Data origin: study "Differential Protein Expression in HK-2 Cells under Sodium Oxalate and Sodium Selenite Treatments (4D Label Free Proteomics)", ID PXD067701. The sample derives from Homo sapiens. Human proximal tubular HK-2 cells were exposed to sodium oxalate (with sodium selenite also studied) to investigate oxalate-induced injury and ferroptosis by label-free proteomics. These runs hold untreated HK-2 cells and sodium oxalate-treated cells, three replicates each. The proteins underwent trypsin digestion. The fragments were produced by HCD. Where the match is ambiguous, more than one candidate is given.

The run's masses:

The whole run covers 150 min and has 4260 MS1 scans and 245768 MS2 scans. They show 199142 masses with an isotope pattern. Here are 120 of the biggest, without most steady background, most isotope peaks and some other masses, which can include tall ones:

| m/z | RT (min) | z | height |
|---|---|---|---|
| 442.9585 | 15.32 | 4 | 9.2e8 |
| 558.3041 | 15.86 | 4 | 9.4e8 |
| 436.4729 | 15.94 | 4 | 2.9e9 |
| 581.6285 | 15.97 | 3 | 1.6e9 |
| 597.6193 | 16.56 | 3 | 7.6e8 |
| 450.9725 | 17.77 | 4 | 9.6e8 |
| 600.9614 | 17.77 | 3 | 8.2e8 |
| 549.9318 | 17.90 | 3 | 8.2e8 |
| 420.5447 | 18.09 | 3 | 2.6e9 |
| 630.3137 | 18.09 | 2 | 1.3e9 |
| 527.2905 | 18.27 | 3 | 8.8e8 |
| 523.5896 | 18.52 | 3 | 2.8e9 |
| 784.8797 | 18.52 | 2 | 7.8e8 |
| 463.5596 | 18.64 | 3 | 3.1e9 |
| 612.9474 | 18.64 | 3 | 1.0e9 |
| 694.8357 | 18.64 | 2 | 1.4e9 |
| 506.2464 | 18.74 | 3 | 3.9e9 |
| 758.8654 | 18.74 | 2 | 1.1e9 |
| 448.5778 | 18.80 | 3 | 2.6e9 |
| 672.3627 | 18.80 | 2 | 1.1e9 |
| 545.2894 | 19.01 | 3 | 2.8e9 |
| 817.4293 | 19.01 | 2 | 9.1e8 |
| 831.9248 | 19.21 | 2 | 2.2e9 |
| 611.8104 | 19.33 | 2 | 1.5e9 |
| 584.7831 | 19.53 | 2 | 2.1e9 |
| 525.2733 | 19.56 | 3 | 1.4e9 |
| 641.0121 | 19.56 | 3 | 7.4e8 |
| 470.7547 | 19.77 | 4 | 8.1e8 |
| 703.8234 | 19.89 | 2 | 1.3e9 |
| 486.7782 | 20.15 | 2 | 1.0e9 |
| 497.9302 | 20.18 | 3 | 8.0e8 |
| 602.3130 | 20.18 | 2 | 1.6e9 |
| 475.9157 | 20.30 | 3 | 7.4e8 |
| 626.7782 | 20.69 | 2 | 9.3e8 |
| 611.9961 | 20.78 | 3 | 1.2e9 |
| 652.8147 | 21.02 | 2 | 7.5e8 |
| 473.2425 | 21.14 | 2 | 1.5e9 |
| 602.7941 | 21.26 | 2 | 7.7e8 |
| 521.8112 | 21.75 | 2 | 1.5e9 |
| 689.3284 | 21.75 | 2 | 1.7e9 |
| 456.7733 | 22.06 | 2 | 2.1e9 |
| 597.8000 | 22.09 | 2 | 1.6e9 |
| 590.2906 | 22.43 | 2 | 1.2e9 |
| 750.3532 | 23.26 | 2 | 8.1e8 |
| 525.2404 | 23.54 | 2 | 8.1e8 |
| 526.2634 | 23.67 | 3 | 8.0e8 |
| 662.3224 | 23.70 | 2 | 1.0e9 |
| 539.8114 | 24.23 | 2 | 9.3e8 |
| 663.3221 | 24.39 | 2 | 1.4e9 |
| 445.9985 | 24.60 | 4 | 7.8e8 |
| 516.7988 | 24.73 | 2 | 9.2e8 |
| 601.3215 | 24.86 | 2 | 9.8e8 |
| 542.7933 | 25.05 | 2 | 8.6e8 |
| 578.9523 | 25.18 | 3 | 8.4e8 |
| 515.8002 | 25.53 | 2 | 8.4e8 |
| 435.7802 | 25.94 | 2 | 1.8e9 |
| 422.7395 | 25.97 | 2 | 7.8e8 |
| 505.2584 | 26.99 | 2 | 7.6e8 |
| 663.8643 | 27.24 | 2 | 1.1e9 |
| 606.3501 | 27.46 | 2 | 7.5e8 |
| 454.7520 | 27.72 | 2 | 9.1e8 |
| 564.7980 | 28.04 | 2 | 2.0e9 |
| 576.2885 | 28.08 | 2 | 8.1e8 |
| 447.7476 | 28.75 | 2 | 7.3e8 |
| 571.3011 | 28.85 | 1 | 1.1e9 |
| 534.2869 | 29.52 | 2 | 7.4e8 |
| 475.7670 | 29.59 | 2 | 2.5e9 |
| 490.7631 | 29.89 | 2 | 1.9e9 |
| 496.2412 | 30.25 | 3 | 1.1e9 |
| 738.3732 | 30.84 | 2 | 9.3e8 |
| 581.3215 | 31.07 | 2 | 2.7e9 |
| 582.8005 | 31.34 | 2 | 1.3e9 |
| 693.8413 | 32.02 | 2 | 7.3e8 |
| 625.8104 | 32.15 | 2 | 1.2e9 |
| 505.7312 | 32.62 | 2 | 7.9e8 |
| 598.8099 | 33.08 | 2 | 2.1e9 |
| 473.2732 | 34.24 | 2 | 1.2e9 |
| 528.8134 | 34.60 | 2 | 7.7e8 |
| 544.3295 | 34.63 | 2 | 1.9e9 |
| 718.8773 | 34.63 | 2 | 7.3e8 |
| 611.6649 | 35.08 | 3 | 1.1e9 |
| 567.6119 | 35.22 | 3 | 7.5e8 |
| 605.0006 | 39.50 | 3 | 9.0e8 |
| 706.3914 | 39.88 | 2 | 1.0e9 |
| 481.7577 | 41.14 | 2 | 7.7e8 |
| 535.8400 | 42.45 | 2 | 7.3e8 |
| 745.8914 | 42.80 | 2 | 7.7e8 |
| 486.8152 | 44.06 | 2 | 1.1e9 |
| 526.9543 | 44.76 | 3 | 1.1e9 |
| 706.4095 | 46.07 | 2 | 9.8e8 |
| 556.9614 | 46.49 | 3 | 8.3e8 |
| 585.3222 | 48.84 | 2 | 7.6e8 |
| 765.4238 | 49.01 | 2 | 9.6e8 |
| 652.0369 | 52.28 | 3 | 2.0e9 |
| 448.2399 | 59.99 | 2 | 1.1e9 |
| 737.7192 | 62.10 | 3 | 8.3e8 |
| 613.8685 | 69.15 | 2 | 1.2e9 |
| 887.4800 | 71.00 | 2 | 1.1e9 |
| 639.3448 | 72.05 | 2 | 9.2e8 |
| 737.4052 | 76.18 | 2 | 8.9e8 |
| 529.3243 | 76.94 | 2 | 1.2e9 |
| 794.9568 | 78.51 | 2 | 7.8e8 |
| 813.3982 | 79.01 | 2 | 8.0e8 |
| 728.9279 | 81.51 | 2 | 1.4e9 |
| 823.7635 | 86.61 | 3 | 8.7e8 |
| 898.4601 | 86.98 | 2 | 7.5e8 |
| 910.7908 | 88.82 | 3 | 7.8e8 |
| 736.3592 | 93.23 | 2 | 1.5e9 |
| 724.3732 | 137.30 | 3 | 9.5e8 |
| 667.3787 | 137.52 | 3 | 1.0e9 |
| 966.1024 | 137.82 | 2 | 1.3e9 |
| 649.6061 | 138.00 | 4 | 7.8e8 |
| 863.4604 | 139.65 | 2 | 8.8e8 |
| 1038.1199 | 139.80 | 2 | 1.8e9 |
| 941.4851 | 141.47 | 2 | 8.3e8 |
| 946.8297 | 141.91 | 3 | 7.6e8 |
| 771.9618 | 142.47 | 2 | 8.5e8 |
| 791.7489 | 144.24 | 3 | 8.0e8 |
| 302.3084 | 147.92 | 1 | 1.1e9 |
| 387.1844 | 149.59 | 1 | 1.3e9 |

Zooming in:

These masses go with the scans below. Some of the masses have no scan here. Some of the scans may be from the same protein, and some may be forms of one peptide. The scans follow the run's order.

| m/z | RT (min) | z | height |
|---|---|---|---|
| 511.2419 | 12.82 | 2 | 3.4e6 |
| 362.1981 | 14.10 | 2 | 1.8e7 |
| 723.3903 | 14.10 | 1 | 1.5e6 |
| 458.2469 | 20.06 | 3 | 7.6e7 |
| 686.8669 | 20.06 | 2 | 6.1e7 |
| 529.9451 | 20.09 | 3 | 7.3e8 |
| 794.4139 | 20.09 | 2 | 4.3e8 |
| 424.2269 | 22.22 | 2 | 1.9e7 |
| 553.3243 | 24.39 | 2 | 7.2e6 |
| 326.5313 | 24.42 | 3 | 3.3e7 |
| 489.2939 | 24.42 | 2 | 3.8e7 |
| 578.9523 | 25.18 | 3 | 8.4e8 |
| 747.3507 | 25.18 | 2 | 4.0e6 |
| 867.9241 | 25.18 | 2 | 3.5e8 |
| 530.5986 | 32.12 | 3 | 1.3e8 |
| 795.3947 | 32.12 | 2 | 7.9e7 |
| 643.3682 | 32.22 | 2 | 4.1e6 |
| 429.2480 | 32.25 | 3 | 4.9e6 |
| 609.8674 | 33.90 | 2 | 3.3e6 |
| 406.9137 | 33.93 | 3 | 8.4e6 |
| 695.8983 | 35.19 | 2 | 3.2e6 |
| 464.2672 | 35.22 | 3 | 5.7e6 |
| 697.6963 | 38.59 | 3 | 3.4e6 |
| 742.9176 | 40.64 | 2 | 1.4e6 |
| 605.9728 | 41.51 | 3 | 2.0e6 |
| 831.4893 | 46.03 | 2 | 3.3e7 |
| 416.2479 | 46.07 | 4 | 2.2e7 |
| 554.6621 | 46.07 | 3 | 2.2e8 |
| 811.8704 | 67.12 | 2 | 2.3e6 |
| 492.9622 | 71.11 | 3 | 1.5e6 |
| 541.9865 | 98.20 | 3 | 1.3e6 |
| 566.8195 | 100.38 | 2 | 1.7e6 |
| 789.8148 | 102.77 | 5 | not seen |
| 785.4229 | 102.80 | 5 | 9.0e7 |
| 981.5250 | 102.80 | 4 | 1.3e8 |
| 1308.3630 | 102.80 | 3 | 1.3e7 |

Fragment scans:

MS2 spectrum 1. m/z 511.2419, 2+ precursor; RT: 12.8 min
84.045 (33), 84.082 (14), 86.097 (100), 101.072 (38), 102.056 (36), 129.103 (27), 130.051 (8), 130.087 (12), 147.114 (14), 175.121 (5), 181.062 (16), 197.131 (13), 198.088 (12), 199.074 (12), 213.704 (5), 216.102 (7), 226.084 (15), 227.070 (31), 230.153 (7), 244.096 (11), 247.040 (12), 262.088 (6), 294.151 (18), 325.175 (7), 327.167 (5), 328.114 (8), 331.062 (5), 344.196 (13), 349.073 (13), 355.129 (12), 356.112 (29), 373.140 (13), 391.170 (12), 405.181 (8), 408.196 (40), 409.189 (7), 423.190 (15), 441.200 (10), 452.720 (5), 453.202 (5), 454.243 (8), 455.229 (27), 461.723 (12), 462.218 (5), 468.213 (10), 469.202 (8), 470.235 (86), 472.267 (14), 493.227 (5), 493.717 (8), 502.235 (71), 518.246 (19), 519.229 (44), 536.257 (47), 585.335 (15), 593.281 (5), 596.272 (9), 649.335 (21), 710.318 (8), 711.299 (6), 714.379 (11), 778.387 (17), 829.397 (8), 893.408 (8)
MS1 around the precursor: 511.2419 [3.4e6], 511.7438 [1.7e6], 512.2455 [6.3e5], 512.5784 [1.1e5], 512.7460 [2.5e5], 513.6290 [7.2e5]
Top candidate: QDEIQNM(+15.99)K
Est. probability: 99%
Could also be: none close
Fragment ions: 84.045 -> imm E-18, 84.082 -> imm K-17, 86.097 -> imm L/I, 101.072 -> a1, 102.056 -> imm E, 129.103 -> y1-18, 130.087 -> y1-17, 147.114 -> y1, 216.102 -> a2, 226.084 -> b2-18, 227.070 -> b2-17, 230.153 -> y2-64, 244.096 -> b2, 262.088 -> int NM(+15.99), 294.151 -> y2, 325.175 -> y5^2+, 344.196 -> y3-64, 355.129 -> b3-18, 356.112 -> b3-17, 373.140 -> b3, 391.170 -> y3-17, 408.196 -> y3, 468.213 -> b4-18, 469.202 -> b4-17, 502.235 -> prec-18^2+, 518.246 -> y4-18, 519.229 -> y4-17, 536.257 -> y4, 596.272 -> b5-18, 649.335 -> y5, 710.318 -> b6-18, 711.299 -> b6-17, 778.387 -> y6, 893.408 -> y7

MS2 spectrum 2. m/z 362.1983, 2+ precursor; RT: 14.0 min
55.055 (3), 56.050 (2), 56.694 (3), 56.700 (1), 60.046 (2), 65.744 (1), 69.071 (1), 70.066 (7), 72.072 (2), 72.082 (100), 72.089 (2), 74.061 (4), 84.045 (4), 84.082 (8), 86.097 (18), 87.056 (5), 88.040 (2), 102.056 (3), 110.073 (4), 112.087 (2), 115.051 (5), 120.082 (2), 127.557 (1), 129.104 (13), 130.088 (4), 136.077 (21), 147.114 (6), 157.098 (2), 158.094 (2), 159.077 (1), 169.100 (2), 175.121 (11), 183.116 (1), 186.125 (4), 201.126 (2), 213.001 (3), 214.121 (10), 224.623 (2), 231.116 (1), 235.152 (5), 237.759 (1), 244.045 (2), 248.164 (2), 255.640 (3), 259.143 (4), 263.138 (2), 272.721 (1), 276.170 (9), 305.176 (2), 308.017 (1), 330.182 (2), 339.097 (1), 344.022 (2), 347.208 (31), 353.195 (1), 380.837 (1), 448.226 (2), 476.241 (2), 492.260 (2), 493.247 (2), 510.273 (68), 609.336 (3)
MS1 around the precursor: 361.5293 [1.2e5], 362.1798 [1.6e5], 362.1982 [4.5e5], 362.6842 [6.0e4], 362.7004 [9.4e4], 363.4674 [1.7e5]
Top candidate: GGVYATR
Est. probability: 98%
Could also be: none close
Fragment ions: 72.082 -> imm V, 74.061 -> imm T, 87.056 -> a2, 112.087 -> imm R-17, 115.051 -> b2, 129.104 -> int GV-28, 136.077 -> imm Y, 157.098 -> int GV, 158.094 -> y1-17, 175.121 -> y1, 186.125 -> a3, 214.121 -> b3, 255.640 -> y4^2+, 259.143 -> y2-17, 276.170 -> y2, 305.176 -> y5^2+, 330.182 -> y3-17, 347.208 -> y3, 353.195 -> prec-18^2+, 448.226 -> b5, 492.260 -> y4-18, 493.247 -> y4-17, 510.273 -> y4

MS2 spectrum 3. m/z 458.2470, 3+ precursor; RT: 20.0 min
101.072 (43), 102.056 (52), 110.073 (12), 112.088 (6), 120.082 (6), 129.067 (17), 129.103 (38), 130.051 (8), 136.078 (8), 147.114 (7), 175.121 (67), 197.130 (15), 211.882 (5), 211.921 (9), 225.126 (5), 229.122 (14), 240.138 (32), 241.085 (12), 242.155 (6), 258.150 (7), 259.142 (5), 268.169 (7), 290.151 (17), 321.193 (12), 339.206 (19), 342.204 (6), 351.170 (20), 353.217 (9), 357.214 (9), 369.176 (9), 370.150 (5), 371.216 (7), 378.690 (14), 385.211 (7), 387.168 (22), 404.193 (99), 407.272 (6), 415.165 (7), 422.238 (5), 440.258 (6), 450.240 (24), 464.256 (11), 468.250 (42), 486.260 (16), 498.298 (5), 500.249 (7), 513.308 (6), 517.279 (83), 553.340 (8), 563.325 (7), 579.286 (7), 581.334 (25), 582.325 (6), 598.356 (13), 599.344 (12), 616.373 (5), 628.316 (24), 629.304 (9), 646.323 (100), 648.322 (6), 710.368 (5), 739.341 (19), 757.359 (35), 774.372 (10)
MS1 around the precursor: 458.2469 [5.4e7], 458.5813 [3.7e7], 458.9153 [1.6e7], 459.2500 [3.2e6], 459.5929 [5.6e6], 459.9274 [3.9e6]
Top candidate: EKVELQELNDR
Est. probability: 99%
Could also be: none close
Fragment ions: 101.072 -> imm Q, 102.056 -> a1, 112.088 -> imm R-17, 175.121 -> y1, 229.122 -> int VE, 240.138 -> b2-18, 242.155 -> int LQ, 258.150 -> b2, 259.142 -> y4^2+, 290.151 -> y2, 339.206 -> b3-18, 342.204 -> int VEL, 357.214 -> b3, 378.690 -> y6-18^2+, 387.168 -> y3-17, 404.193 -> y3, 468.250 -> b4-18, 486.260 -> b4, 500.249 -> y4-17, 517.279 -> y4, 581.334 -> b5-18, 582.325 -> b5-17, 599.344 -> b5, 628.316 -> y5-18, 629.304 -> y5-17, 646.323 -> y5, 710.368 -> b6-17, 757.359 -> y6-17, 774.372 -> y6

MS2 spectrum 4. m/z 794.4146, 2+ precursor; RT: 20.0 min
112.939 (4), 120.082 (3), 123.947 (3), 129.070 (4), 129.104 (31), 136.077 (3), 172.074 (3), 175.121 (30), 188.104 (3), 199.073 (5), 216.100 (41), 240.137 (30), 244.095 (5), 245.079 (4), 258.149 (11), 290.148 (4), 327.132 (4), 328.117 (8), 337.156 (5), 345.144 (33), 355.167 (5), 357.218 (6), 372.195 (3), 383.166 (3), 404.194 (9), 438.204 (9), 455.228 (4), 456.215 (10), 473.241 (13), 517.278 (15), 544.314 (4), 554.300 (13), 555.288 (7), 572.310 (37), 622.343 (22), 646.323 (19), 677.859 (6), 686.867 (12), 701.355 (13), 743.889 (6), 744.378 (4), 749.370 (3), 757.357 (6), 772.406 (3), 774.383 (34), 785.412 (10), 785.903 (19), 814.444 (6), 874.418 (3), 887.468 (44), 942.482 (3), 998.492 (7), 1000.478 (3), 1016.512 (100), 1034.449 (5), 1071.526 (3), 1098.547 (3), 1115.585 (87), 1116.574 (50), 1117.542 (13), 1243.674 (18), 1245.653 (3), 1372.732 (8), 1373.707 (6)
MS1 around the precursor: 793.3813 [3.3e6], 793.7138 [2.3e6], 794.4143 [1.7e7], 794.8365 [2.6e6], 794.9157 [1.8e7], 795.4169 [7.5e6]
Compared with scan 3, the neutral mass is about 215.10 Da heavier. The two peak together, so the shorter may have broken off the longer in the ion source. Recurring here: scan 3's y1, y2, y3, y4, y5 and y6. Shifted by that mass: scan 3's b2 to 473.241 (b4 here), b3 to 572.310 (b5 here), b4 to 701.355 (b6 here), b5 to 814.444 (b7 here).
Top candidate: TNEKVELQELNDR
Est. probability: 99%
Could also be: none close
Fragment ions: 175.121 -> y1, 188.104 -> a2, 199.073 -> b2-17, 216.100 -> b2, 240.137 -> int EK-18, 244.095 -> int NE, 258.149 -> int EK, 290.148 -> y2, 327.132 -> b3-18, 328.117 -> b3-17, 345.144 -> b3, 357.218 -> int EKV, 372.195 -> int NEK, 404.194 -> y3, 455.228 -> b4-18, 456.215 -> b4-17, 473.241 -> b4, 517.278 -> y4, 544.314 -> a5, 554.300 -> b5-18, 555.288 -> b5-17, 572.310 -> b5, 622.343 -> y10^2+, 646.323 -> y5, 677.859 -> y11-18^2+, 686.867 -> y11^2+, 701.355 -> b6, 743.889 -> y12^2+, 757.357 -> y6-17, 774.383 -> y6, 785.412 -> prec-18^2+, 785.903 -> prec-17^2+, 814.444 -> b7, 887.468 -> y7, 1016.512 -> y8, 1098.547 -> y9-17, 1115.585 -> y9, 1243.674 -> y10, 1372.732 -> y11

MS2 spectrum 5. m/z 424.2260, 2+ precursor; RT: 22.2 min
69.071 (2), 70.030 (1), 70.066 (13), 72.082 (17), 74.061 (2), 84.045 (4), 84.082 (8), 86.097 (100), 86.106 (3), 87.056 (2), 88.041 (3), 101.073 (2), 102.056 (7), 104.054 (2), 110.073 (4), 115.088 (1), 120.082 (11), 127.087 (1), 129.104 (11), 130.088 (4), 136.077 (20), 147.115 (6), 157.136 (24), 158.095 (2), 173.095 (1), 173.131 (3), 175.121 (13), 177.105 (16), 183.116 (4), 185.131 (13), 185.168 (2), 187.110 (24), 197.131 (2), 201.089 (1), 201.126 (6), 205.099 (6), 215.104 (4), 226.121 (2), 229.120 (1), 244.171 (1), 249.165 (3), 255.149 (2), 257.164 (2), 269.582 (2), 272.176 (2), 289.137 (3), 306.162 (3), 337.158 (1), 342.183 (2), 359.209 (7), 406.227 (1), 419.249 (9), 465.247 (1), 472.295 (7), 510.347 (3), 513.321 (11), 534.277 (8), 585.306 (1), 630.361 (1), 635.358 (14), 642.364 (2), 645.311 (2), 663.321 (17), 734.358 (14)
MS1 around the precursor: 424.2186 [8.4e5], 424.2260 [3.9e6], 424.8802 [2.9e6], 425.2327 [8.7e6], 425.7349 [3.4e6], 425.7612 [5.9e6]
Top candidate: LAEDIMR
Est. probability: 99%
Could also be: none close
Fragment ions: 84.045 -> imm E-18, 86.097 -> imm L/I, 88.041 -> imm D, 102.056 -> imm E, 104.054 -> imm M, 157.136 -> a2, 158.095 -> y1-17, 173.095 -> int AE-28, 175.121 -> y1, 185.131 -> b2, 201.089 -> int AE, 201.126 -> int DI-28, 229.120 -> int DI, 289.137 -> y2-17, 306.162 -> y2, 419.249 -> y3, 534.277 -> y4, 645.311 -> y5-18, 663.321 -> y5, 734.358 -> y6

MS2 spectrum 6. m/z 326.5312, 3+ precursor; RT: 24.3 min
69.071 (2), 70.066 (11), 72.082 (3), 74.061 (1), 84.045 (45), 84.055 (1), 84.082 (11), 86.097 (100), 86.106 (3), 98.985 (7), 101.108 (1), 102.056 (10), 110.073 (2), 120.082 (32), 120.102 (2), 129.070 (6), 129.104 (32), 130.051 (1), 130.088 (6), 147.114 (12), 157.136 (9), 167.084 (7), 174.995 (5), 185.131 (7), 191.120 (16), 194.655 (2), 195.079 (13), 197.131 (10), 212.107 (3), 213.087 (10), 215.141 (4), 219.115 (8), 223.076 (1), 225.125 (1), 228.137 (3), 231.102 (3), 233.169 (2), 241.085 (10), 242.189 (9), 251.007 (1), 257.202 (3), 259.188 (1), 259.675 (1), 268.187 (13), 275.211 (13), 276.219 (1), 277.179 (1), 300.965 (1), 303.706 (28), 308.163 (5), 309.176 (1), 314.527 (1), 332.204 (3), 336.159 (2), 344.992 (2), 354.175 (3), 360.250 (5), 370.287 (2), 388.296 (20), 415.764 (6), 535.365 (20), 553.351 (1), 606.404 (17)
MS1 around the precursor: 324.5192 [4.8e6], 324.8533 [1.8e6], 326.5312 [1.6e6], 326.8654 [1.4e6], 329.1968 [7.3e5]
Top candidate: EEIAFLKK
Est. probability: 99%
Could also be: none close
Fragment ions: 74.061 -> y1^2+, 84.045 -> imm E-18, 84.082 -> imm K-17, 86.097 -> imm L/I, 101.108 -> imm K, 102.056 -> a1, 120.082 -> imm F, 129.104 -> y1-18, 130.088 -> y1-17, 147.114 -> y1, 157.136 -> int IA-28, 185.131 -> int IA, 191.120 -> int AF-28, 194.655 -> y3^2+, 219.115 -> int AF, 231.102 -> a2, 241.085 -> b2-18, 242.189 -> int LK, 257.202 -> y2-18, 259.675 -> y4-17^2+, 268.187 -> y4^2+, 275.211 -> y2, 303.706 -> y5^2+, 360.250 -> y6^2+, 370.287 -> y3-18, 388.296 -> y3, 415.764 -> y7-18^2+, 535.365 -> y4, 606.404 -> y5

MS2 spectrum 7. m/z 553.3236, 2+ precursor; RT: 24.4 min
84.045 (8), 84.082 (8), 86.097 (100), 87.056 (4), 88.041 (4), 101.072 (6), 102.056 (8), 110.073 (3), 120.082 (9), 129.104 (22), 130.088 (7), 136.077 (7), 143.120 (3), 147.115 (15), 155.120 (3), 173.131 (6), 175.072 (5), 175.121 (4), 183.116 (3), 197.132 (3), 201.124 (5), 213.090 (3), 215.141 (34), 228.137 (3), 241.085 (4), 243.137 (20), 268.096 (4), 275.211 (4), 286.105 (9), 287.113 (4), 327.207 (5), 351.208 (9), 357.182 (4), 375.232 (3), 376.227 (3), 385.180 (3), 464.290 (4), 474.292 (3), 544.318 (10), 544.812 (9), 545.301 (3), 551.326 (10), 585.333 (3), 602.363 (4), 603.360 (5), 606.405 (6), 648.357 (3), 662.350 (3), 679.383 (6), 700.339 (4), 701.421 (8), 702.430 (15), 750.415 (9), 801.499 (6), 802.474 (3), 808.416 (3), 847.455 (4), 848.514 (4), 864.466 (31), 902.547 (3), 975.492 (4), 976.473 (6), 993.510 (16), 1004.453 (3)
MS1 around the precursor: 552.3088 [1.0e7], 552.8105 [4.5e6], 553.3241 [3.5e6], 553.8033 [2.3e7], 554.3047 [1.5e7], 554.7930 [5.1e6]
Top candidate: QEEIAFLKK
Est. probability: 40%
Could also be: none of these (prob. 60%)
Fragment ions: 84.045 -> imm E-18, 84.082 -> imm K-17, 86.097 -> imm L/I, 101.072 -> a1, 102.056 -> imm E, 120.082 -> imm F, 129.104 -> y1-18, 130.088 -> y1-17, 147.115 -> y1, 241.085 -> b2-17, 275.211 -> y2, 544.318 -> prec-18^2+, 544.812 -> prec-17^2+, 606.405 -> y5, 700.339 -> b6-18, 848.514 -> y7

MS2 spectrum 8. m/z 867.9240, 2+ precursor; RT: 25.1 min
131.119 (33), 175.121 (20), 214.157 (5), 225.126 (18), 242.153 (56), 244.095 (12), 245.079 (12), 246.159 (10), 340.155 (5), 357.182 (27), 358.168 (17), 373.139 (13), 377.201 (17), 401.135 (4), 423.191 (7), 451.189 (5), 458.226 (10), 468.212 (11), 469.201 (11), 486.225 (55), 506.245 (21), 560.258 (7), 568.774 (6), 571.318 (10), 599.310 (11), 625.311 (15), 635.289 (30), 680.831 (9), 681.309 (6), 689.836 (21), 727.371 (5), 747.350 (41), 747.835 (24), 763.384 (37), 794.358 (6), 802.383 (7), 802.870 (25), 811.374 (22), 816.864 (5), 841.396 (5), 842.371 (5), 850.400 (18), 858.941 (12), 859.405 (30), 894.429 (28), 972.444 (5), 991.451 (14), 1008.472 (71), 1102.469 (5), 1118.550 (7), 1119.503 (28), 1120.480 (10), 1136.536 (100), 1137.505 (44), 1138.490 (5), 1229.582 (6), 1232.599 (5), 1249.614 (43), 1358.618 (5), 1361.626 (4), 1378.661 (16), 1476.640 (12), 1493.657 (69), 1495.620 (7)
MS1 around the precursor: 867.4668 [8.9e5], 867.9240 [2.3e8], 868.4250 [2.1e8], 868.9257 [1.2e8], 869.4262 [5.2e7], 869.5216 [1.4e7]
Top candidate: LQDEIQNMKEEMAR
Est. probability: 99%
Could also be: none close
Fragment ions: 175.121 -> y1, 214.157 -> a2, 225.126 -> b2-17, 242.153 -> b2, 244.095 -> int QD, 245.079 -> int DE, 246.159 -> y2, 340.155 -> b3-17, 357.182 -> b3, 358.168 -> int DEI, 373.139 -> int QDE, 377.201 -> y3, 458.226 -> a4, 468.212 -> b4-18, 469.201 -> b4-17, 486.225 -> b4, 506.245 -> y4, 560.258 -> y9-17^2+, 568.774 -> y9^2+, 571.318 -> a5, 599.310 -> b5, 625.311 -> y10^2+, 635.289 -> y5, 680.831 -> y11-18^2+, 689.836 -> y11^2+, 727.371 -> b6, 747.350 -> y12^2+, 763.384 -> y6, 802.870 -> y13-17^2+, 811.374 -> y13^2+, 859.405 -> prec-17^2+, 894.429 -> y7, 972.444 -> b8, 991.451 -> y8-17, 1008.472 -> y8, 1119.503 -> y9-17, 1136.536 -> y9, 1229.582 -> b10, 1232.599 -> y10-17, 1249.614 -> y10, 1361.626 -> y11-17, 1378.661 -> y11

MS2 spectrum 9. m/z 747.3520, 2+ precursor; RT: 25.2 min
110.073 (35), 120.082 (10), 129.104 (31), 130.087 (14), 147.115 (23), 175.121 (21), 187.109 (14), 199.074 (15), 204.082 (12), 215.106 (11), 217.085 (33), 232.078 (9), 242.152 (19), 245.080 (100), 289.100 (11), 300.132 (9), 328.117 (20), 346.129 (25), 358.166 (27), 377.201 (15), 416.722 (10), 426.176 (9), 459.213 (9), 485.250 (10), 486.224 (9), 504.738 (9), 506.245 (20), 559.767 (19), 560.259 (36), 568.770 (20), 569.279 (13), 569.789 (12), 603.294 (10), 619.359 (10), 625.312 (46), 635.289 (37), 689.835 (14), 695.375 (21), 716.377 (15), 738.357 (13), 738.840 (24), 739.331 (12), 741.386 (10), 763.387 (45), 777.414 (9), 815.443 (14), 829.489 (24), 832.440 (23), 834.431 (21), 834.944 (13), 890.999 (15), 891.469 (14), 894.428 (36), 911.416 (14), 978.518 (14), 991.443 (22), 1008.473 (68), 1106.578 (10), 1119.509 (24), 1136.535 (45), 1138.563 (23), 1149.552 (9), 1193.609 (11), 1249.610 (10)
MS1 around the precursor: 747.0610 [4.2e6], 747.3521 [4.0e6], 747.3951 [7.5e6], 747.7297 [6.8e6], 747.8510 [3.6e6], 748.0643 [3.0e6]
Compared with scan 8, the neutral mass is about 241.14 Da lighter. The two peak together, so the shorter may have broken off the longer in the ion source. The peaks in common include scan 8's y6, y7, y8, y9, y9^2+, y10, y10^2+ and y11^2+. Moved by the same mass: scan 8's b4 to 245.080 (b2 here), b5 to 358.166 (b3 here), b6 to 486.224 (b4 here).
Top candidate: DEIQNMKEEMAR
Est. probability: 99%
Could also be: none close
Fragment ions: 175.121 -> y1, 217.085 -> a2, 242.152 -> int IQ, 245.080 -> b2, 358.166 -> b3, 377.201 -> y3, 486.224 -> b4, 504.738 -> y8^2+, 506.245 -> y4, 559.767 -> y9-18^2+, 560.259 -> y9-17^2+, 568.770 -> y9^2+, 625.312 -> y10^2+, 635.289 -> y5, 689.835 -> y11^2+, 738.840 -> prec-17^2+, 763.387 -> y6, 894.428 -> y7, 991.443 -> y8-17, 1008.473 -> y8, 1119.509 -> y9-17, 1136.535 -> y9, 1249.610 -> y10

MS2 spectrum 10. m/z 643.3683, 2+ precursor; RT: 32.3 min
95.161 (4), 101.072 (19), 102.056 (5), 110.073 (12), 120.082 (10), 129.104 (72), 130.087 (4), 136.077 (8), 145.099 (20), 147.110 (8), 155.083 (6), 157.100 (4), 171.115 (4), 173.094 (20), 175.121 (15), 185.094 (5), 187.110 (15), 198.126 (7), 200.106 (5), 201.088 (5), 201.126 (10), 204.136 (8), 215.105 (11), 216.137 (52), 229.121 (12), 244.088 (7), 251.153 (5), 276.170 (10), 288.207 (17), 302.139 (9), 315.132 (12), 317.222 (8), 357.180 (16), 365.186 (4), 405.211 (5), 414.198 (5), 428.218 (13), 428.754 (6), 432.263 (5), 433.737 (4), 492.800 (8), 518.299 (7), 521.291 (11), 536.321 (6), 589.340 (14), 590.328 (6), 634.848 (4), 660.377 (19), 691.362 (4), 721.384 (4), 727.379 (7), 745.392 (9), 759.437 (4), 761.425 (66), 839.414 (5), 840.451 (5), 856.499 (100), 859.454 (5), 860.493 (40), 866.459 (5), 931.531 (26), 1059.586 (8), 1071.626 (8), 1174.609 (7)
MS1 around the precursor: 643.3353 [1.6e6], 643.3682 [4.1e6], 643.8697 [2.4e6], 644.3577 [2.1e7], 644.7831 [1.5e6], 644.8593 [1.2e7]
Top candidate: DVSKPDLTAALR
Est. probability: 99%
Could also be: none close
Fragment ions: 175.121 -> y1, 187.110 -> a2, 215.105 -> b2, 288.207 -> y2, 302.139 -> b3, 428.218 -> int SKPD, 428.754 -> y8^2+, 492.800 -> y9^2+, 536.321 -> y10^2+, 634.848 -> prec-17^2+, 759.437 -> y7, 839.414 -> b8-17, 856.499 -> y8, 1071.626 -> y10

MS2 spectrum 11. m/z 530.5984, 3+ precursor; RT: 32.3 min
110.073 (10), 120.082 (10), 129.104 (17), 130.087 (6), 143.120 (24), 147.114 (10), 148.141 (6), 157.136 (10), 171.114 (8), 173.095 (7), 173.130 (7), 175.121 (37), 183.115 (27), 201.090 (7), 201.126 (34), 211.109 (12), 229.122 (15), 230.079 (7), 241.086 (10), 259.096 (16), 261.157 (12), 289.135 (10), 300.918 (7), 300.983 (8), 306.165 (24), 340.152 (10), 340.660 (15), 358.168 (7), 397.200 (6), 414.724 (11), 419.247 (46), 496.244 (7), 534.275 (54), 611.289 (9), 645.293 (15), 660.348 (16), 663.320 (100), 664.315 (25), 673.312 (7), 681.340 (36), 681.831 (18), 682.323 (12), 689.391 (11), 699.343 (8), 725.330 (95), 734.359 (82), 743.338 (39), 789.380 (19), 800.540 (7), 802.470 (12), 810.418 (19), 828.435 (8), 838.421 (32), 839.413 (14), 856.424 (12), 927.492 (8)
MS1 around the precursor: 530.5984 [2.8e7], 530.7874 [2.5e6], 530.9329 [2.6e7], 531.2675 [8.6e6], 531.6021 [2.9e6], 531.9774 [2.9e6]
Against scan 5, the neutral mass is about 742.34 Da heavier. The peaks in common include scan 5's y1, y2, y3, y4, y5 and y6.
Top candidate: EVERDNLAEDIMR
Est. probability: 99%
Could also be: none close
Fragment ions: 173.095 -> int AE-28, 175.121 -> y1, 201.090 -> int AE, 201.126 -> a2, 211.109 -> b2-18, 229.122 -> b2, 230.079 -> int DN, 289.135 -> y2-17, 306.165 -> y2, 340.152 -> b3-18, 358.168 -> b3, 419.247 -> y3, 534.275 -> y4, 611.289 -> b5-18, 663.320 -> y5, 681.340 -> y11^2+, 725.330 -> b6-18, 734.359 -> y6, 743.338 -> b6, 828.435 -> a7, 838.421 -> b7-18, 839.413 -> b7-17, 856.424 -> b7

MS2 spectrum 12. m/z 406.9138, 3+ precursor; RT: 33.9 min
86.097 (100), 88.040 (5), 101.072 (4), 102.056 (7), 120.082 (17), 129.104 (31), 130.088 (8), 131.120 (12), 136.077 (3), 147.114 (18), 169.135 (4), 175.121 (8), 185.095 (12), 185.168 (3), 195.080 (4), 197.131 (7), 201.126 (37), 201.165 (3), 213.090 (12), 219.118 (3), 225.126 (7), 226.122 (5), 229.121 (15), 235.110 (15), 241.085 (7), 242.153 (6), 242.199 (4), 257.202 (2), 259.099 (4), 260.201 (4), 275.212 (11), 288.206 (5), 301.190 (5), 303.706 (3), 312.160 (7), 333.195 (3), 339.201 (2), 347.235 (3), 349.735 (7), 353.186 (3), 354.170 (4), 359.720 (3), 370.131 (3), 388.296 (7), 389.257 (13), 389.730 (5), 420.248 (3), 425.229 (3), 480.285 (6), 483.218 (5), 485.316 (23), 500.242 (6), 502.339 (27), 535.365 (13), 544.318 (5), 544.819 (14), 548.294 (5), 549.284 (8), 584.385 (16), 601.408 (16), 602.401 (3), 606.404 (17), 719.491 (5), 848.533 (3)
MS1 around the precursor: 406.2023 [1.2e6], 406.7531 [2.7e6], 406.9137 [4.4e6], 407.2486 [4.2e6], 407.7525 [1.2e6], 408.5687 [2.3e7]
Against scan 6, this peptide measures about 241.15 Da heavier. Shared peaks include that scan's y1, y2, y3, y4, y5 and y5^2+.
Top candidate: LQEEIAFLKK
Est. probability: 99%
Could also be: none close
Fragment ions: 86.097 -> imm L/I, 101.072 -> imm Q, 102.056 -> imm E, 120.082 -> imm F, 129.104 -> y1-18, 130.088 -> y1-17, 147.114 -> y1, 225.126 -> b2-17, 242.153 -> b2, 257.202 -> y2-18, 275.212 -> y2, 303.706 -> y5^2+, 353.186 -> b3-18, 354.170 -> b3-17, 388.296 -> y3, 389.257 -> int FLK, 480.285 -> y8-18^2+, 483.218 -> b4-17, 500.242 -> b4, 535.365 -> y4, 544.318 -> y9-18^2+, 606.404 -> y5, 719.491 -> y6, 848.533 -> y7

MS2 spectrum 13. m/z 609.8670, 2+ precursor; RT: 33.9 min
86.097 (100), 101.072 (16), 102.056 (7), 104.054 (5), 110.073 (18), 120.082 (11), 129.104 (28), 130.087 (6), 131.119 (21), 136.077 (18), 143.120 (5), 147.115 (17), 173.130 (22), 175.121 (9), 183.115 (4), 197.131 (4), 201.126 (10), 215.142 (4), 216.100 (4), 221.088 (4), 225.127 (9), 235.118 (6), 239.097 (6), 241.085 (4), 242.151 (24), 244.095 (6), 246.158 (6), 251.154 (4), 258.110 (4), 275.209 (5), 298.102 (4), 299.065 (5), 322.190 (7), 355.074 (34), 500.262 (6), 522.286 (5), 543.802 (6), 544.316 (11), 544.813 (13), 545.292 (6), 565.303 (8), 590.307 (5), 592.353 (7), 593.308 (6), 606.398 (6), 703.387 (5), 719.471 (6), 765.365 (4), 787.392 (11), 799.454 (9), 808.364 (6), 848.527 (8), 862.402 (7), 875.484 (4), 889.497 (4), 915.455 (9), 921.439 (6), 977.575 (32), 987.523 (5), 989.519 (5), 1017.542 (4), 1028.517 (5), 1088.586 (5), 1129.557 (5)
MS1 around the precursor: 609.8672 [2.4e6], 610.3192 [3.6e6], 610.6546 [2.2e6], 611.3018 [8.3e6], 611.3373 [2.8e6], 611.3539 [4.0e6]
Same neutral mass as scan 12, at another charge and at about the same time. Shared peaks include that scan's b2, y1, y2, y5 and y7.
Top candidate: LQEEIAFLKK
Est. probability: 99%
Could also be: none close
Fragment ions: 86.097 -> imm L/I, 101.072 -> imm Q, 102.056 -> imm E, 120.082 -> imm F, 129.104 -> y1-18, 130.087 -> y1-17, 147.115 -> y1, 225.127 -> b2-17, 242.151 -> b2, 275.209 -> y2, 544.316 -> y9-18^2+, 544.813 -> y9-17^2+, 606.398 -> y5, 848.527 -> y7, 977.575 -> y8, 1088.586 -> y9-17

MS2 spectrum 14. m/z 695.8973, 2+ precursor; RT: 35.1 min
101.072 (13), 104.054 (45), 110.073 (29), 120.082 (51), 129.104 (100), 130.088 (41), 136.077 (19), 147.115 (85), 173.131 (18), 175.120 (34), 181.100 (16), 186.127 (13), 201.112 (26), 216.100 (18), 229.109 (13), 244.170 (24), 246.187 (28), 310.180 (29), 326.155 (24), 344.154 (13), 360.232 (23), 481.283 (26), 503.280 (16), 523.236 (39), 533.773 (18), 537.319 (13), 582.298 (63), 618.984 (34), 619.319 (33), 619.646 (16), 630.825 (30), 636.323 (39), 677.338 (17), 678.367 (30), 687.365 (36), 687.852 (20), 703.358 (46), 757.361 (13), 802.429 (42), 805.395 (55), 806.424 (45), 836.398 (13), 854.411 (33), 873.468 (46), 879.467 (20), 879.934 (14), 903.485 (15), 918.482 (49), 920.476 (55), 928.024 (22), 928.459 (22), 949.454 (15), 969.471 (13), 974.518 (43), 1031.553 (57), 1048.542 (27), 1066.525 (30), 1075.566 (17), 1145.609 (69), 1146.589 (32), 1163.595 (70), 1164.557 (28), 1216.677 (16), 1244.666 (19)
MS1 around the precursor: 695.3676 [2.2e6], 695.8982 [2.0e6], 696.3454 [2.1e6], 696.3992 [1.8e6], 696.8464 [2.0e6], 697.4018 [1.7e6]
Top candidate: LREYQDLLNVK
Est. probability: 99%
Could also be: none close
Fragment ions: 101.072 -> imm Q, 129.104 -> y1-18, 130.088 -> y1-17, 136.077 -> imm Y, 147.115 -> y1, 246.187 -> y2, 360.232 -> y3, 805.395 -> b6, 918.482 -> b7, 1031.553 -> b8, 1145.609 -> b9, 1216.677 -> a10, 1244.666 -> b10

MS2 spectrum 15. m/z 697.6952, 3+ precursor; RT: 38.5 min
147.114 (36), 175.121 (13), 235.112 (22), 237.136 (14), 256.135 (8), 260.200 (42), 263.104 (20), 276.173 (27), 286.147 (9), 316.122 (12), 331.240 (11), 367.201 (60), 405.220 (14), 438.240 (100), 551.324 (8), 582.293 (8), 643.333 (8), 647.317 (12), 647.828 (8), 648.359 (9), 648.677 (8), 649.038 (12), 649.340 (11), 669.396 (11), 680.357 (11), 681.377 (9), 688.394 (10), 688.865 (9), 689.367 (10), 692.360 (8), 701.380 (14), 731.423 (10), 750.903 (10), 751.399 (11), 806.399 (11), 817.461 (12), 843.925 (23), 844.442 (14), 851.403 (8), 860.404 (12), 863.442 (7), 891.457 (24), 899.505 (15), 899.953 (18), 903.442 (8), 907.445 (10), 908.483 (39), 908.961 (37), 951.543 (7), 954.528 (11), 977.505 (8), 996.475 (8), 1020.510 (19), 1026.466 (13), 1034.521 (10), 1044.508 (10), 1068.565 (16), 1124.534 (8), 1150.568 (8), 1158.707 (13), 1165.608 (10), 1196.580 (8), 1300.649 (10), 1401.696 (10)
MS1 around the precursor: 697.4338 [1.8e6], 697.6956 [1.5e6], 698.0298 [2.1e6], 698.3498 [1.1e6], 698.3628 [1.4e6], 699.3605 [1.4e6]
Top candidate: FKEGEVTTMNHEDLSLLK
Est. probability: 99%
Could also be: none close
Fragment ions: 147.114 -> y1, 260.200 -> y2, 276.173 -> b2, 405.220 -> b3, 692.360 -> y12-18^2+, 750.903 -> y13^2+, 751.399 -> y13^2+ 13C, 806.399 -> y14-18^2+, 817.461 -> y7, 843.925 -> y15^2+, 954.528 -> y8, 1068.565 -> y9, 1300.649 -> y11, 1401.696 -> y12

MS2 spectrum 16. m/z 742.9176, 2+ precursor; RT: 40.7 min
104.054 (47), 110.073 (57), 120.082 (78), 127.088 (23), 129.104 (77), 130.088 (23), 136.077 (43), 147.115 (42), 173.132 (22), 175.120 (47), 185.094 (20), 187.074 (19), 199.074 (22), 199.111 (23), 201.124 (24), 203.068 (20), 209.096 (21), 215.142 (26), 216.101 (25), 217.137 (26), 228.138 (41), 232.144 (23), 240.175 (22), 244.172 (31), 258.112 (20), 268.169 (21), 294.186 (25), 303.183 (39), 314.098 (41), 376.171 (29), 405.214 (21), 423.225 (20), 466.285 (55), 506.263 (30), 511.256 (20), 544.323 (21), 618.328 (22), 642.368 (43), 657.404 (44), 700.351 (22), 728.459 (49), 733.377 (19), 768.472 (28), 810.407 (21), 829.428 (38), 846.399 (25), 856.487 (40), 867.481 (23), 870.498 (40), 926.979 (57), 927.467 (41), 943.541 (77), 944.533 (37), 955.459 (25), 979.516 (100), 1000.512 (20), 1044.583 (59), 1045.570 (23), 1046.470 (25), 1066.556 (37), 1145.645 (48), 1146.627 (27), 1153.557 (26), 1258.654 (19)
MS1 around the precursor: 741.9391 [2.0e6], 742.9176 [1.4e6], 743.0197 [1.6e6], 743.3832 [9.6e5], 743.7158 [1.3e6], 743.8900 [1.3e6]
Top candidate: EPITTSQALQIAGR
Est. probability: 99%
Could also be: none close
Fragment ions: 175.120 -> y1, 199.111 -> a2, 209.096 -> b2-18, 232.144 -> y2, 303.183 -> y3, 423.225 -> b4-18, 544.323 -> y5, 657.404 -> y6, 728.459 -> y7, 810.407 -> b8-18, 856.487 -> y8, 943.541 -> y9, 1044.583 -> y10, 1145.645 -> y11

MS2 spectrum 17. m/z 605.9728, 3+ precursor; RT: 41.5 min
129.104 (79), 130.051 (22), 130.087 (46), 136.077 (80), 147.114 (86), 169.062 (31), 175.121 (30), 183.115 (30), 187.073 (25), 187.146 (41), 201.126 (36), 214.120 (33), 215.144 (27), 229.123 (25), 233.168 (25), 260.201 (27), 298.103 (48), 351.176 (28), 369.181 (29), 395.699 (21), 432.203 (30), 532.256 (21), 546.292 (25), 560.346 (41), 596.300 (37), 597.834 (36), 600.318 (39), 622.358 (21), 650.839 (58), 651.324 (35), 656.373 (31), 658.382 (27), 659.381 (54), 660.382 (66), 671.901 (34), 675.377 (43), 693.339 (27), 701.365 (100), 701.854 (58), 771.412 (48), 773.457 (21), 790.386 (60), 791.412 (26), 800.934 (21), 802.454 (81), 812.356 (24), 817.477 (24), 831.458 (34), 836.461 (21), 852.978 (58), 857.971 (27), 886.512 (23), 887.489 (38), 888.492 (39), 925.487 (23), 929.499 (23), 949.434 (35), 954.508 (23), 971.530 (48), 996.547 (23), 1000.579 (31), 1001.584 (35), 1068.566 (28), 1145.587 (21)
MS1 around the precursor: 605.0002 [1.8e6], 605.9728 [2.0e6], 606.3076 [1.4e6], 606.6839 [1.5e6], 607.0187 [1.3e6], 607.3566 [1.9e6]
Relative to scan 15, the neutral mass is about 275.17 Da lighter. Recurring here: that scan's y1, y2 and y7.
Top candidate: EGEVTTMNHEDLSLLK
Est. probability: 99%
Could also be: none close
Fragment ions: 129.104 -> y1-18, 130.087 -> y1-17, 147.114 -> y1, 169.062 -> b2-18, 187.073 -> b2, 187.146 -> y3^2+, 260.201 -> y2, 298.103 -> b3-18, 600.318 -> y10^2+, 650.839 -> y11^2+, 701.365 -> y12^2+, 817.477 -> y7

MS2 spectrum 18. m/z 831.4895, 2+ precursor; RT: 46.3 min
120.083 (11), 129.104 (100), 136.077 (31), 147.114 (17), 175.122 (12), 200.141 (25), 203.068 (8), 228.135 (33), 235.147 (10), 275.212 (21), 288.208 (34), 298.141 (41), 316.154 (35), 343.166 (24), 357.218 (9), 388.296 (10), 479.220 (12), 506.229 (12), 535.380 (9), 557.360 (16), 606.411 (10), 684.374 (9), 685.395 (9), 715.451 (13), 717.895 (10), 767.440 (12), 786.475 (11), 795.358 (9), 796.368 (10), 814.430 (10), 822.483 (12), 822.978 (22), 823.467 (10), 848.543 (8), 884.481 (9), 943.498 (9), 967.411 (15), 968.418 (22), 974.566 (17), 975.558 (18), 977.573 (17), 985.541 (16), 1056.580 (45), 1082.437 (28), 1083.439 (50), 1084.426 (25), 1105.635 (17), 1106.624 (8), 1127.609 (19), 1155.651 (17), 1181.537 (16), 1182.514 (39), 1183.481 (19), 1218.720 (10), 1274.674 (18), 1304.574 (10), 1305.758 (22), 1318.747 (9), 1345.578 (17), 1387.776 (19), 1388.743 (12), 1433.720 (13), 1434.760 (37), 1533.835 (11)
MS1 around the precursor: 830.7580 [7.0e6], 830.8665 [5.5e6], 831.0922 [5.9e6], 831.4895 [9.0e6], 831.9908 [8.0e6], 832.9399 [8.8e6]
Against scan 12, the neutral mass is about 443.24 Da heavier. Recurring here: that scan's y1, y2, y3, y5 and y7. Moved by the same mass: that scan's b2 to 685.395 (b6 here), b4 to 943.498 (b8 here).
Top candidate: KVESLQEEIAFLKK
Est. probability: 99%
Could also be: none close
Fragment ions: 120.083 -> imm F, 129.104 -> y1-18, 147.114 -> y1, 275.212 -> y2, 357.218 -> b3, 388.296 -> y3, 606.411 -> y5, 685.395 -> b6, 717.895 -> y12^2+, 767.440 -> y13^2+, 814.430 -> b7, 822.483 -> prec-18^2+, 822.978 -> prec-17^2+, 848.543 -> y7, 943.498 -> b8, 977.573 -> y8, 1056.580 -> b9, 1105.635 -> y9, 1127.609 -> b10, 1218.720 -> y10, 1274.674 -> b11, 1305.758 -> y11, 1387.776 -> b12
Probable co-eluting peptide: DSLYVDGDC(+57.02)TMDIR, 2+, precursor 830.37. Ions: 175.122 -> y1, 203.068 -> b2, 288.208 -> y2, 316.154 -> b3, 479.220 -> b4, 795.358 -> y6, 967.411 -> y8, 1082.437 -> y9

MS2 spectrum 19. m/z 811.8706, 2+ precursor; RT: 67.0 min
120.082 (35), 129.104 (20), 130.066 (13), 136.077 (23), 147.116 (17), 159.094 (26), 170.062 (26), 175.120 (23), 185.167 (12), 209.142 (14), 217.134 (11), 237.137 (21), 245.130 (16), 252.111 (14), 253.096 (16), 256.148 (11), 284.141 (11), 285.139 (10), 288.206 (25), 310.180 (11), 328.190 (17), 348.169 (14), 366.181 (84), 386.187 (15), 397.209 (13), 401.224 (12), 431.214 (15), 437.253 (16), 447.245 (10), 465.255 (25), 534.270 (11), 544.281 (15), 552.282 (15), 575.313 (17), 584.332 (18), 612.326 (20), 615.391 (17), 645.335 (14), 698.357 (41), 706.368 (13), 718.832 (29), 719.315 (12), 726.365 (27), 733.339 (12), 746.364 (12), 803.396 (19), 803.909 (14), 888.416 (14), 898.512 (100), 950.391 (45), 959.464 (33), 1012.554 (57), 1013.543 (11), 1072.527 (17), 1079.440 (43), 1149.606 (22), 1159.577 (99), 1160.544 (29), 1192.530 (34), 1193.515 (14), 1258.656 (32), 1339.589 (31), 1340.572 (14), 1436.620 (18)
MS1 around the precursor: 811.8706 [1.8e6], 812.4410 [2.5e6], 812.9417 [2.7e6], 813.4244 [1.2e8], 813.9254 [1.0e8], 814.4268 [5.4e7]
Top candidate: WPFLEGC(+57.02)AC(+57.02)TPER
Est. probability: 99%
Could also be: none close
Fragment ions: 120.082 -> imm F, 159.094 -> imm W, 175.120 -> y1, 256.148 -> a2, 284.141 -> b2, 401.224 -> y3, 431.214 -> b3, 544.281 -> b4, 718.832 -> y12^2+, 733.339 -> y6, 950.391 -> y8, 1079.440 -> y9, 1192.530 -> y10, 1339.589 -> y11, 1436.620 -> y12

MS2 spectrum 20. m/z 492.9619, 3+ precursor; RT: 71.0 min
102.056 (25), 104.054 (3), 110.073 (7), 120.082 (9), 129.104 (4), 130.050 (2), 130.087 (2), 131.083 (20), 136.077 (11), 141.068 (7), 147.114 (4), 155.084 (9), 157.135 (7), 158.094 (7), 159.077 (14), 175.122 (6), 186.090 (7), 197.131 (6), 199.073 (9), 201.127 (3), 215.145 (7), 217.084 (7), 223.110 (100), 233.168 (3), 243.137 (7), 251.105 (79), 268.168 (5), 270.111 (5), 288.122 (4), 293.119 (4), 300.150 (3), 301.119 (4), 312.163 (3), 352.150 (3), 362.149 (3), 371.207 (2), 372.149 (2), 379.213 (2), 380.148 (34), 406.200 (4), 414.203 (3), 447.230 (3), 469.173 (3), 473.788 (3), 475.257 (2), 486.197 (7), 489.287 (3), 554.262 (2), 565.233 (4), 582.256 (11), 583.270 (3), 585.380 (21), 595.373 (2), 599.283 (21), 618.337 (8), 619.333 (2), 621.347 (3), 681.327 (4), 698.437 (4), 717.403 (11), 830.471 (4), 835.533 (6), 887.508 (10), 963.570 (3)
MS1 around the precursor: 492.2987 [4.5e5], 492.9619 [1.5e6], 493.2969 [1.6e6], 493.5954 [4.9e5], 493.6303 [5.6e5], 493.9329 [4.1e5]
Top candidate: SAELIQHIPLSLR
Est. probability: 55%
Could also be: none of these (prob. 45%)
Fragment ions: 102.056 -> imm E, 110.073 -> imm H, 131.083 -> a2, 141.068 -> b2-18, 158.094 -> y1-17, 159.077 -> b2, 175.122 -> y1, 270.111 -> b3-18, 288.122 -> b3, 473.788 -> y8-17^2+, 585.380 -> y5, 595.373 -> y10^2+, 835.533 -> y7, 963.570 -> y8

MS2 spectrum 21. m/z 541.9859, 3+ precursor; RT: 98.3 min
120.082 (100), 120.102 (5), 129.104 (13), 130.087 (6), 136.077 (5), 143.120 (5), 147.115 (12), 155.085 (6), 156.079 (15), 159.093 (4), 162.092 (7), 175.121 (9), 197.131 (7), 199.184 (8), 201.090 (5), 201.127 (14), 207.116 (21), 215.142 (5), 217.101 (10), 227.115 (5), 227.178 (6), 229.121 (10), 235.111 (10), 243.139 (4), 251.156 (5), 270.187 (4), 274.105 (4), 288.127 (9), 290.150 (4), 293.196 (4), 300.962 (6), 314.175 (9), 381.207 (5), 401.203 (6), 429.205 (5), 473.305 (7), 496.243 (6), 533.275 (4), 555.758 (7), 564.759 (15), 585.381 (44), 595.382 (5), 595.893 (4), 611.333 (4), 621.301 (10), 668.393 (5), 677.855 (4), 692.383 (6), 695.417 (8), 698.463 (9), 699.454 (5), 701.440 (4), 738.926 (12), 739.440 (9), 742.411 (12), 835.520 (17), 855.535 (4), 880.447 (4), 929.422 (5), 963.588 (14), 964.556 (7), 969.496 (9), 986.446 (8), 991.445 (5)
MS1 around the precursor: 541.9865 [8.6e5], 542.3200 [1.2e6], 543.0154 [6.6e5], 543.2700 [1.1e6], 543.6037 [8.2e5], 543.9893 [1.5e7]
Top candidate: FSAELIQHIPLSLR
Est. probability: 99%
Could also be: none close
Fragment ions: 120.082 -> imm F, 175.121 -> y1, 199.184 -> int LI-28, 201.090 -> int AE, 201.127 -> int LS, 207.116 -> a2, 215.142 -> int EL-28, 217.101 -> b2-18, 227.178 -> int LI, 235.111 -> b2, 243.139 -> int EL, 293.196 -> y5^2+, 314.175 -> int AEL, 585.381 -> y5, 595.382 -> y10^2+, 695.417 -> y12^2+, 698.463 -> y6, 835.520 -> y7, 963.588 -> y8

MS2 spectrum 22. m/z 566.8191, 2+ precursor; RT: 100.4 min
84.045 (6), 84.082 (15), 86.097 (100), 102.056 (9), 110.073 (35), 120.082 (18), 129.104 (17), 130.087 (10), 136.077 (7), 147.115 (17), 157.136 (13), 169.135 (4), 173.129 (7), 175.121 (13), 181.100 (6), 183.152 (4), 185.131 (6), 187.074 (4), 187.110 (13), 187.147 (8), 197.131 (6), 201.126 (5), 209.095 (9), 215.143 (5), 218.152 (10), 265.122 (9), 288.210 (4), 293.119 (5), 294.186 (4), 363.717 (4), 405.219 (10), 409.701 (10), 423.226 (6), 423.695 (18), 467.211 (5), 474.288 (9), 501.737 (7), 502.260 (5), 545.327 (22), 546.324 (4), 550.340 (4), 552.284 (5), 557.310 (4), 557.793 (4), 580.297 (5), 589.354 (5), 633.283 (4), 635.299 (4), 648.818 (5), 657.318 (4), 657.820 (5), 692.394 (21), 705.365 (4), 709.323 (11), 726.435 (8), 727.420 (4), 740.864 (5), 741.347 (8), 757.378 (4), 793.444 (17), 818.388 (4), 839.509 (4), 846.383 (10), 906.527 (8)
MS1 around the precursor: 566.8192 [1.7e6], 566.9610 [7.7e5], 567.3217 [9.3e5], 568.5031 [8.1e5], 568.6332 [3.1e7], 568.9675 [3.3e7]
Top candidate: EPLTFAWLR
Est. probability: 99%
Could also be: none close
Fragment ions: 84.045 -> imm E-18, 86.097 -> imm L/I, 102.056 -> a1, 120.082 -> imm F, 175.121 -> y1, 209.095 -> b2-18, 288.210 -> y2, 423.226 -> b4-18, 474.288 -> y3, 545.327 -> y4, 692.394 -> y5, 793.444 -> y6, 906.527 -> y7

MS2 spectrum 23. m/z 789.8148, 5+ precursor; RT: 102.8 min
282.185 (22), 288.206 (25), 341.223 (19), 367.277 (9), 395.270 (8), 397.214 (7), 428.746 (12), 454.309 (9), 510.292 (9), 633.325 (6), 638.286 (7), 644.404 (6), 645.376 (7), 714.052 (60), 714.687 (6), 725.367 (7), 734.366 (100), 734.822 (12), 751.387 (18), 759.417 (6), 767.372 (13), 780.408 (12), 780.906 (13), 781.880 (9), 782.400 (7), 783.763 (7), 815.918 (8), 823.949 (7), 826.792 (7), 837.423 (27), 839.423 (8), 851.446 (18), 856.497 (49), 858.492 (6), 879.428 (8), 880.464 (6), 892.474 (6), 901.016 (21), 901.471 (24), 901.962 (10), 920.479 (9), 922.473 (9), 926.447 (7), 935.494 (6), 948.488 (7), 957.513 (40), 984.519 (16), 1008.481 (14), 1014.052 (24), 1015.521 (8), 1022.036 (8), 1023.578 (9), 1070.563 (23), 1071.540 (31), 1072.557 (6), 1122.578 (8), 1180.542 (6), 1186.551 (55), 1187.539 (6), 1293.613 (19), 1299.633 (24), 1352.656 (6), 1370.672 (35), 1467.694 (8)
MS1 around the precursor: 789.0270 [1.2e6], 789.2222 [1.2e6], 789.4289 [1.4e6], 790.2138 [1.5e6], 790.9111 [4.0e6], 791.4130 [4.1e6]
Top candidate: unknown

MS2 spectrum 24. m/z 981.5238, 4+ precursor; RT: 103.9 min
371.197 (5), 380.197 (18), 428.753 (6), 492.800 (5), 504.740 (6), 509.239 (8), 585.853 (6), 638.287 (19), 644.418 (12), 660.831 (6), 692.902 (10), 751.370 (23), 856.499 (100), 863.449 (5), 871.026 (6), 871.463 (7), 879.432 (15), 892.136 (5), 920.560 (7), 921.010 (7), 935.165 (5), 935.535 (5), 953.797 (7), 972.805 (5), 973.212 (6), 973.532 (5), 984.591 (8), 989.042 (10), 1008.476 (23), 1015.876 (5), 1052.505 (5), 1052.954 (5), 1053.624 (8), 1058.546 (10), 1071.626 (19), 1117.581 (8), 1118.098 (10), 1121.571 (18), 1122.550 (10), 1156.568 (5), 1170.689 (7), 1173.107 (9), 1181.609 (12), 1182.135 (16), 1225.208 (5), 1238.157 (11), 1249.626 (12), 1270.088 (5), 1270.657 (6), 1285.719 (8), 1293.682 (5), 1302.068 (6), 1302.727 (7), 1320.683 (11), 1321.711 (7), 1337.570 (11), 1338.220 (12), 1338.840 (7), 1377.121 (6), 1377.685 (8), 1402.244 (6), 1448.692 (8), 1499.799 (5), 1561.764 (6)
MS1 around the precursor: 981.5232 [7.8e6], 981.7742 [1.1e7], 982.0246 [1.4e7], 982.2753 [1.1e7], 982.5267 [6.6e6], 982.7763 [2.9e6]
Compared with scan 10, this peptide measures about 2637.34 Da heavier. The peaks in common include that scan's y8, y8^2+, y9^2+ and y10.
Top candidate: LHEEEIQELQAQIQEQHVQIDVDVSKPDLTAALR
Est. probability: 99%
Could also be: none close
Fragment ions: 371.197 -> int EIQ, 380.197 -> b3, 428.753 -> y8^2+, 492.800 -> y9^2+, 504.740 -> b8^2+, 509.239 -> b4, 585.853 -> y11^2+, 638.287 -> b5, 644.418 -> y6, 660.831 -> b11^2+, 692.902 -> y13^2+, 751.370 -> b6, 856.499 -> y8, 879.432 -> b7, 892.136 -> y24^3+, 984.591 -> y9, 989.042 -> y18^2+, 1008.476 -> b8, 1053.624 -> y10-18, 1071.626 -> y10, 1117.581 -> y20^2+, 1121.571 -> b9, 1170.689 -> y11, 1173.107 -> y21-17^2+, 1181.609 -> y21^2+, 1238.157 -> y22^2+, 1249.626 -> b10, 1270.657 -> y33^3+, 1285.719 -> y12, 1293.682 -> y23-17^2+, 1448.692 -> b12, 1499.799 -> y14

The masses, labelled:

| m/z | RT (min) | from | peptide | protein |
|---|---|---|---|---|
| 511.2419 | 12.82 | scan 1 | QDEIQNM(+15.99)K | VIM |
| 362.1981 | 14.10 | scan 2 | GGVYATR | VIM |
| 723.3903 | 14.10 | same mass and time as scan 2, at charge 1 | GGVYATR | VIM |
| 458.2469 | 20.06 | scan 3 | EKVELQELNDR | VIM (or a close relative) |
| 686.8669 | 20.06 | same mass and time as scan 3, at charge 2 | EKVELQELNDR | VIM (or a close relative) |
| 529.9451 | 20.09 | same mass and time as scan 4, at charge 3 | TNEKVELQELNDR | VIM (or a close relative) |
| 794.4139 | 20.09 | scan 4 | TNEKVELQELNDR | VIM (or a close relative) |
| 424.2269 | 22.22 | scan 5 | LAEDIMR | VIM |
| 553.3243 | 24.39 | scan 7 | QEEIAFLKK (only a guess) | VIM, if the peptide is right |
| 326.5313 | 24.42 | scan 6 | EEIAFLKK | VIM (or a close relative) |
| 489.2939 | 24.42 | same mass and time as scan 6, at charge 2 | EEIAFLKK | VIM (or a close relative) |
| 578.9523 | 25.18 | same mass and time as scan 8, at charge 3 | LQDEIQNMKEEMAR | VIM |
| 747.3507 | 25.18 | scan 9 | DEIQNMKEEMAR | VIM |
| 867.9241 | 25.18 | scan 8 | LQDEIQNMKEEMAR | VIM |
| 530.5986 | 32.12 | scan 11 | EVERDNLAEDIMR | VIM |
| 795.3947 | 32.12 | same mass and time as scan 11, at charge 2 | EVERDNLAEDIMR | VIM |
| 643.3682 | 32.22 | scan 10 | DVSKPDLTAALR | VIM |
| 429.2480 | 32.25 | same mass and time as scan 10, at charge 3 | DVSKPDLTAALR | VIM |
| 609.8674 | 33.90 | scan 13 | LQEEIAFLKK | VIM |
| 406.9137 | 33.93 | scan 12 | LQEEIAFLKK | VIM |
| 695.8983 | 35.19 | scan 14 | LREYQDLLNVK | VIM (or a close relative) |
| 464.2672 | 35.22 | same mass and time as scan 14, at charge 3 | LREYQDLLNVK | VIM (or a close relative) |
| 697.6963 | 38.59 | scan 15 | FKEGEVTTMNHEDLSLLK | SUPV3L1 |
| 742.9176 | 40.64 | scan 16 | EPITTSQALQIAGR | SUPV3L1 |
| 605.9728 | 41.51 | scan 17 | EGEVTTMNHEDLSLLK | SUPV3L1 |
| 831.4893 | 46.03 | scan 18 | KVESLQEEIAFLKK | VIM |
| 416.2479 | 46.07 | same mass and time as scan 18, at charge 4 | KVESLQEEIAFLKK | VIM |
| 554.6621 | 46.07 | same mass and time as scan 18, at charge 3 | KVESLQEEIAFLKK | VIM |
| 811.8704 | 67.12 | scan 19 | WPFLEGC(+57.02)AC(+57.02)TPER | BIRC5 |
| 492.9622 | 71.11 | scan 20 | SAELIQHIPLSLR (uncertain) | SUPV3L1, if the peptide is right |
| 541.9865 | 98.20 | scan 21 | FSAELIQHIPLSLR | SUPV3L1 |
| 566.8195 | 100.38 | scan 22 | EPLTFAWLR | SUPV3L1 |
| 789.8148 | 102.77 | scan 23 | not assigned | - |
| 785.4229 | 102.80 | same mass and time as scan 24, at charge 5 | LHEEEIQELQAQIQEQHVQIDVDVSKPDLTAALR | VIM |
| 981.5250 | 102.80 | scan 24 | LHEEEIQELQAQIQEQHVQIDVDVSKPDLTAALR | VIM |
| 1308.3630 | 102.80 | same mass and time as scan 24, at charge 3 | LHEEEIQELQAQIQEQHVQIDVDVSKPDLTAALR | VIM |

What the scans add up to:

- Scans 1, 2, 3, 4, 5, 6, 8, 9, 10, 11, 12, 13, 14, 18 and 24: 14 peptides of Vimentin (VIM, P08670). These scans cover residues 58-64, 101-113, 172-184, 223-270, 365-378 and 380-390 of its 466 residues. 4 of the peptides could also come from a close relative. Scan 7 may belong here too.
- Scans 15, 16, 17, 21 and 22: 5 peptides of ATP-dependent RNA helicase SUPV3L1, mitochondrial (SUPV3L1, Q8IYB8). These scans cover residues 457-470, 478-495, 556-569 and 601-609 of its 786 residues. Scan 20 may belong here too.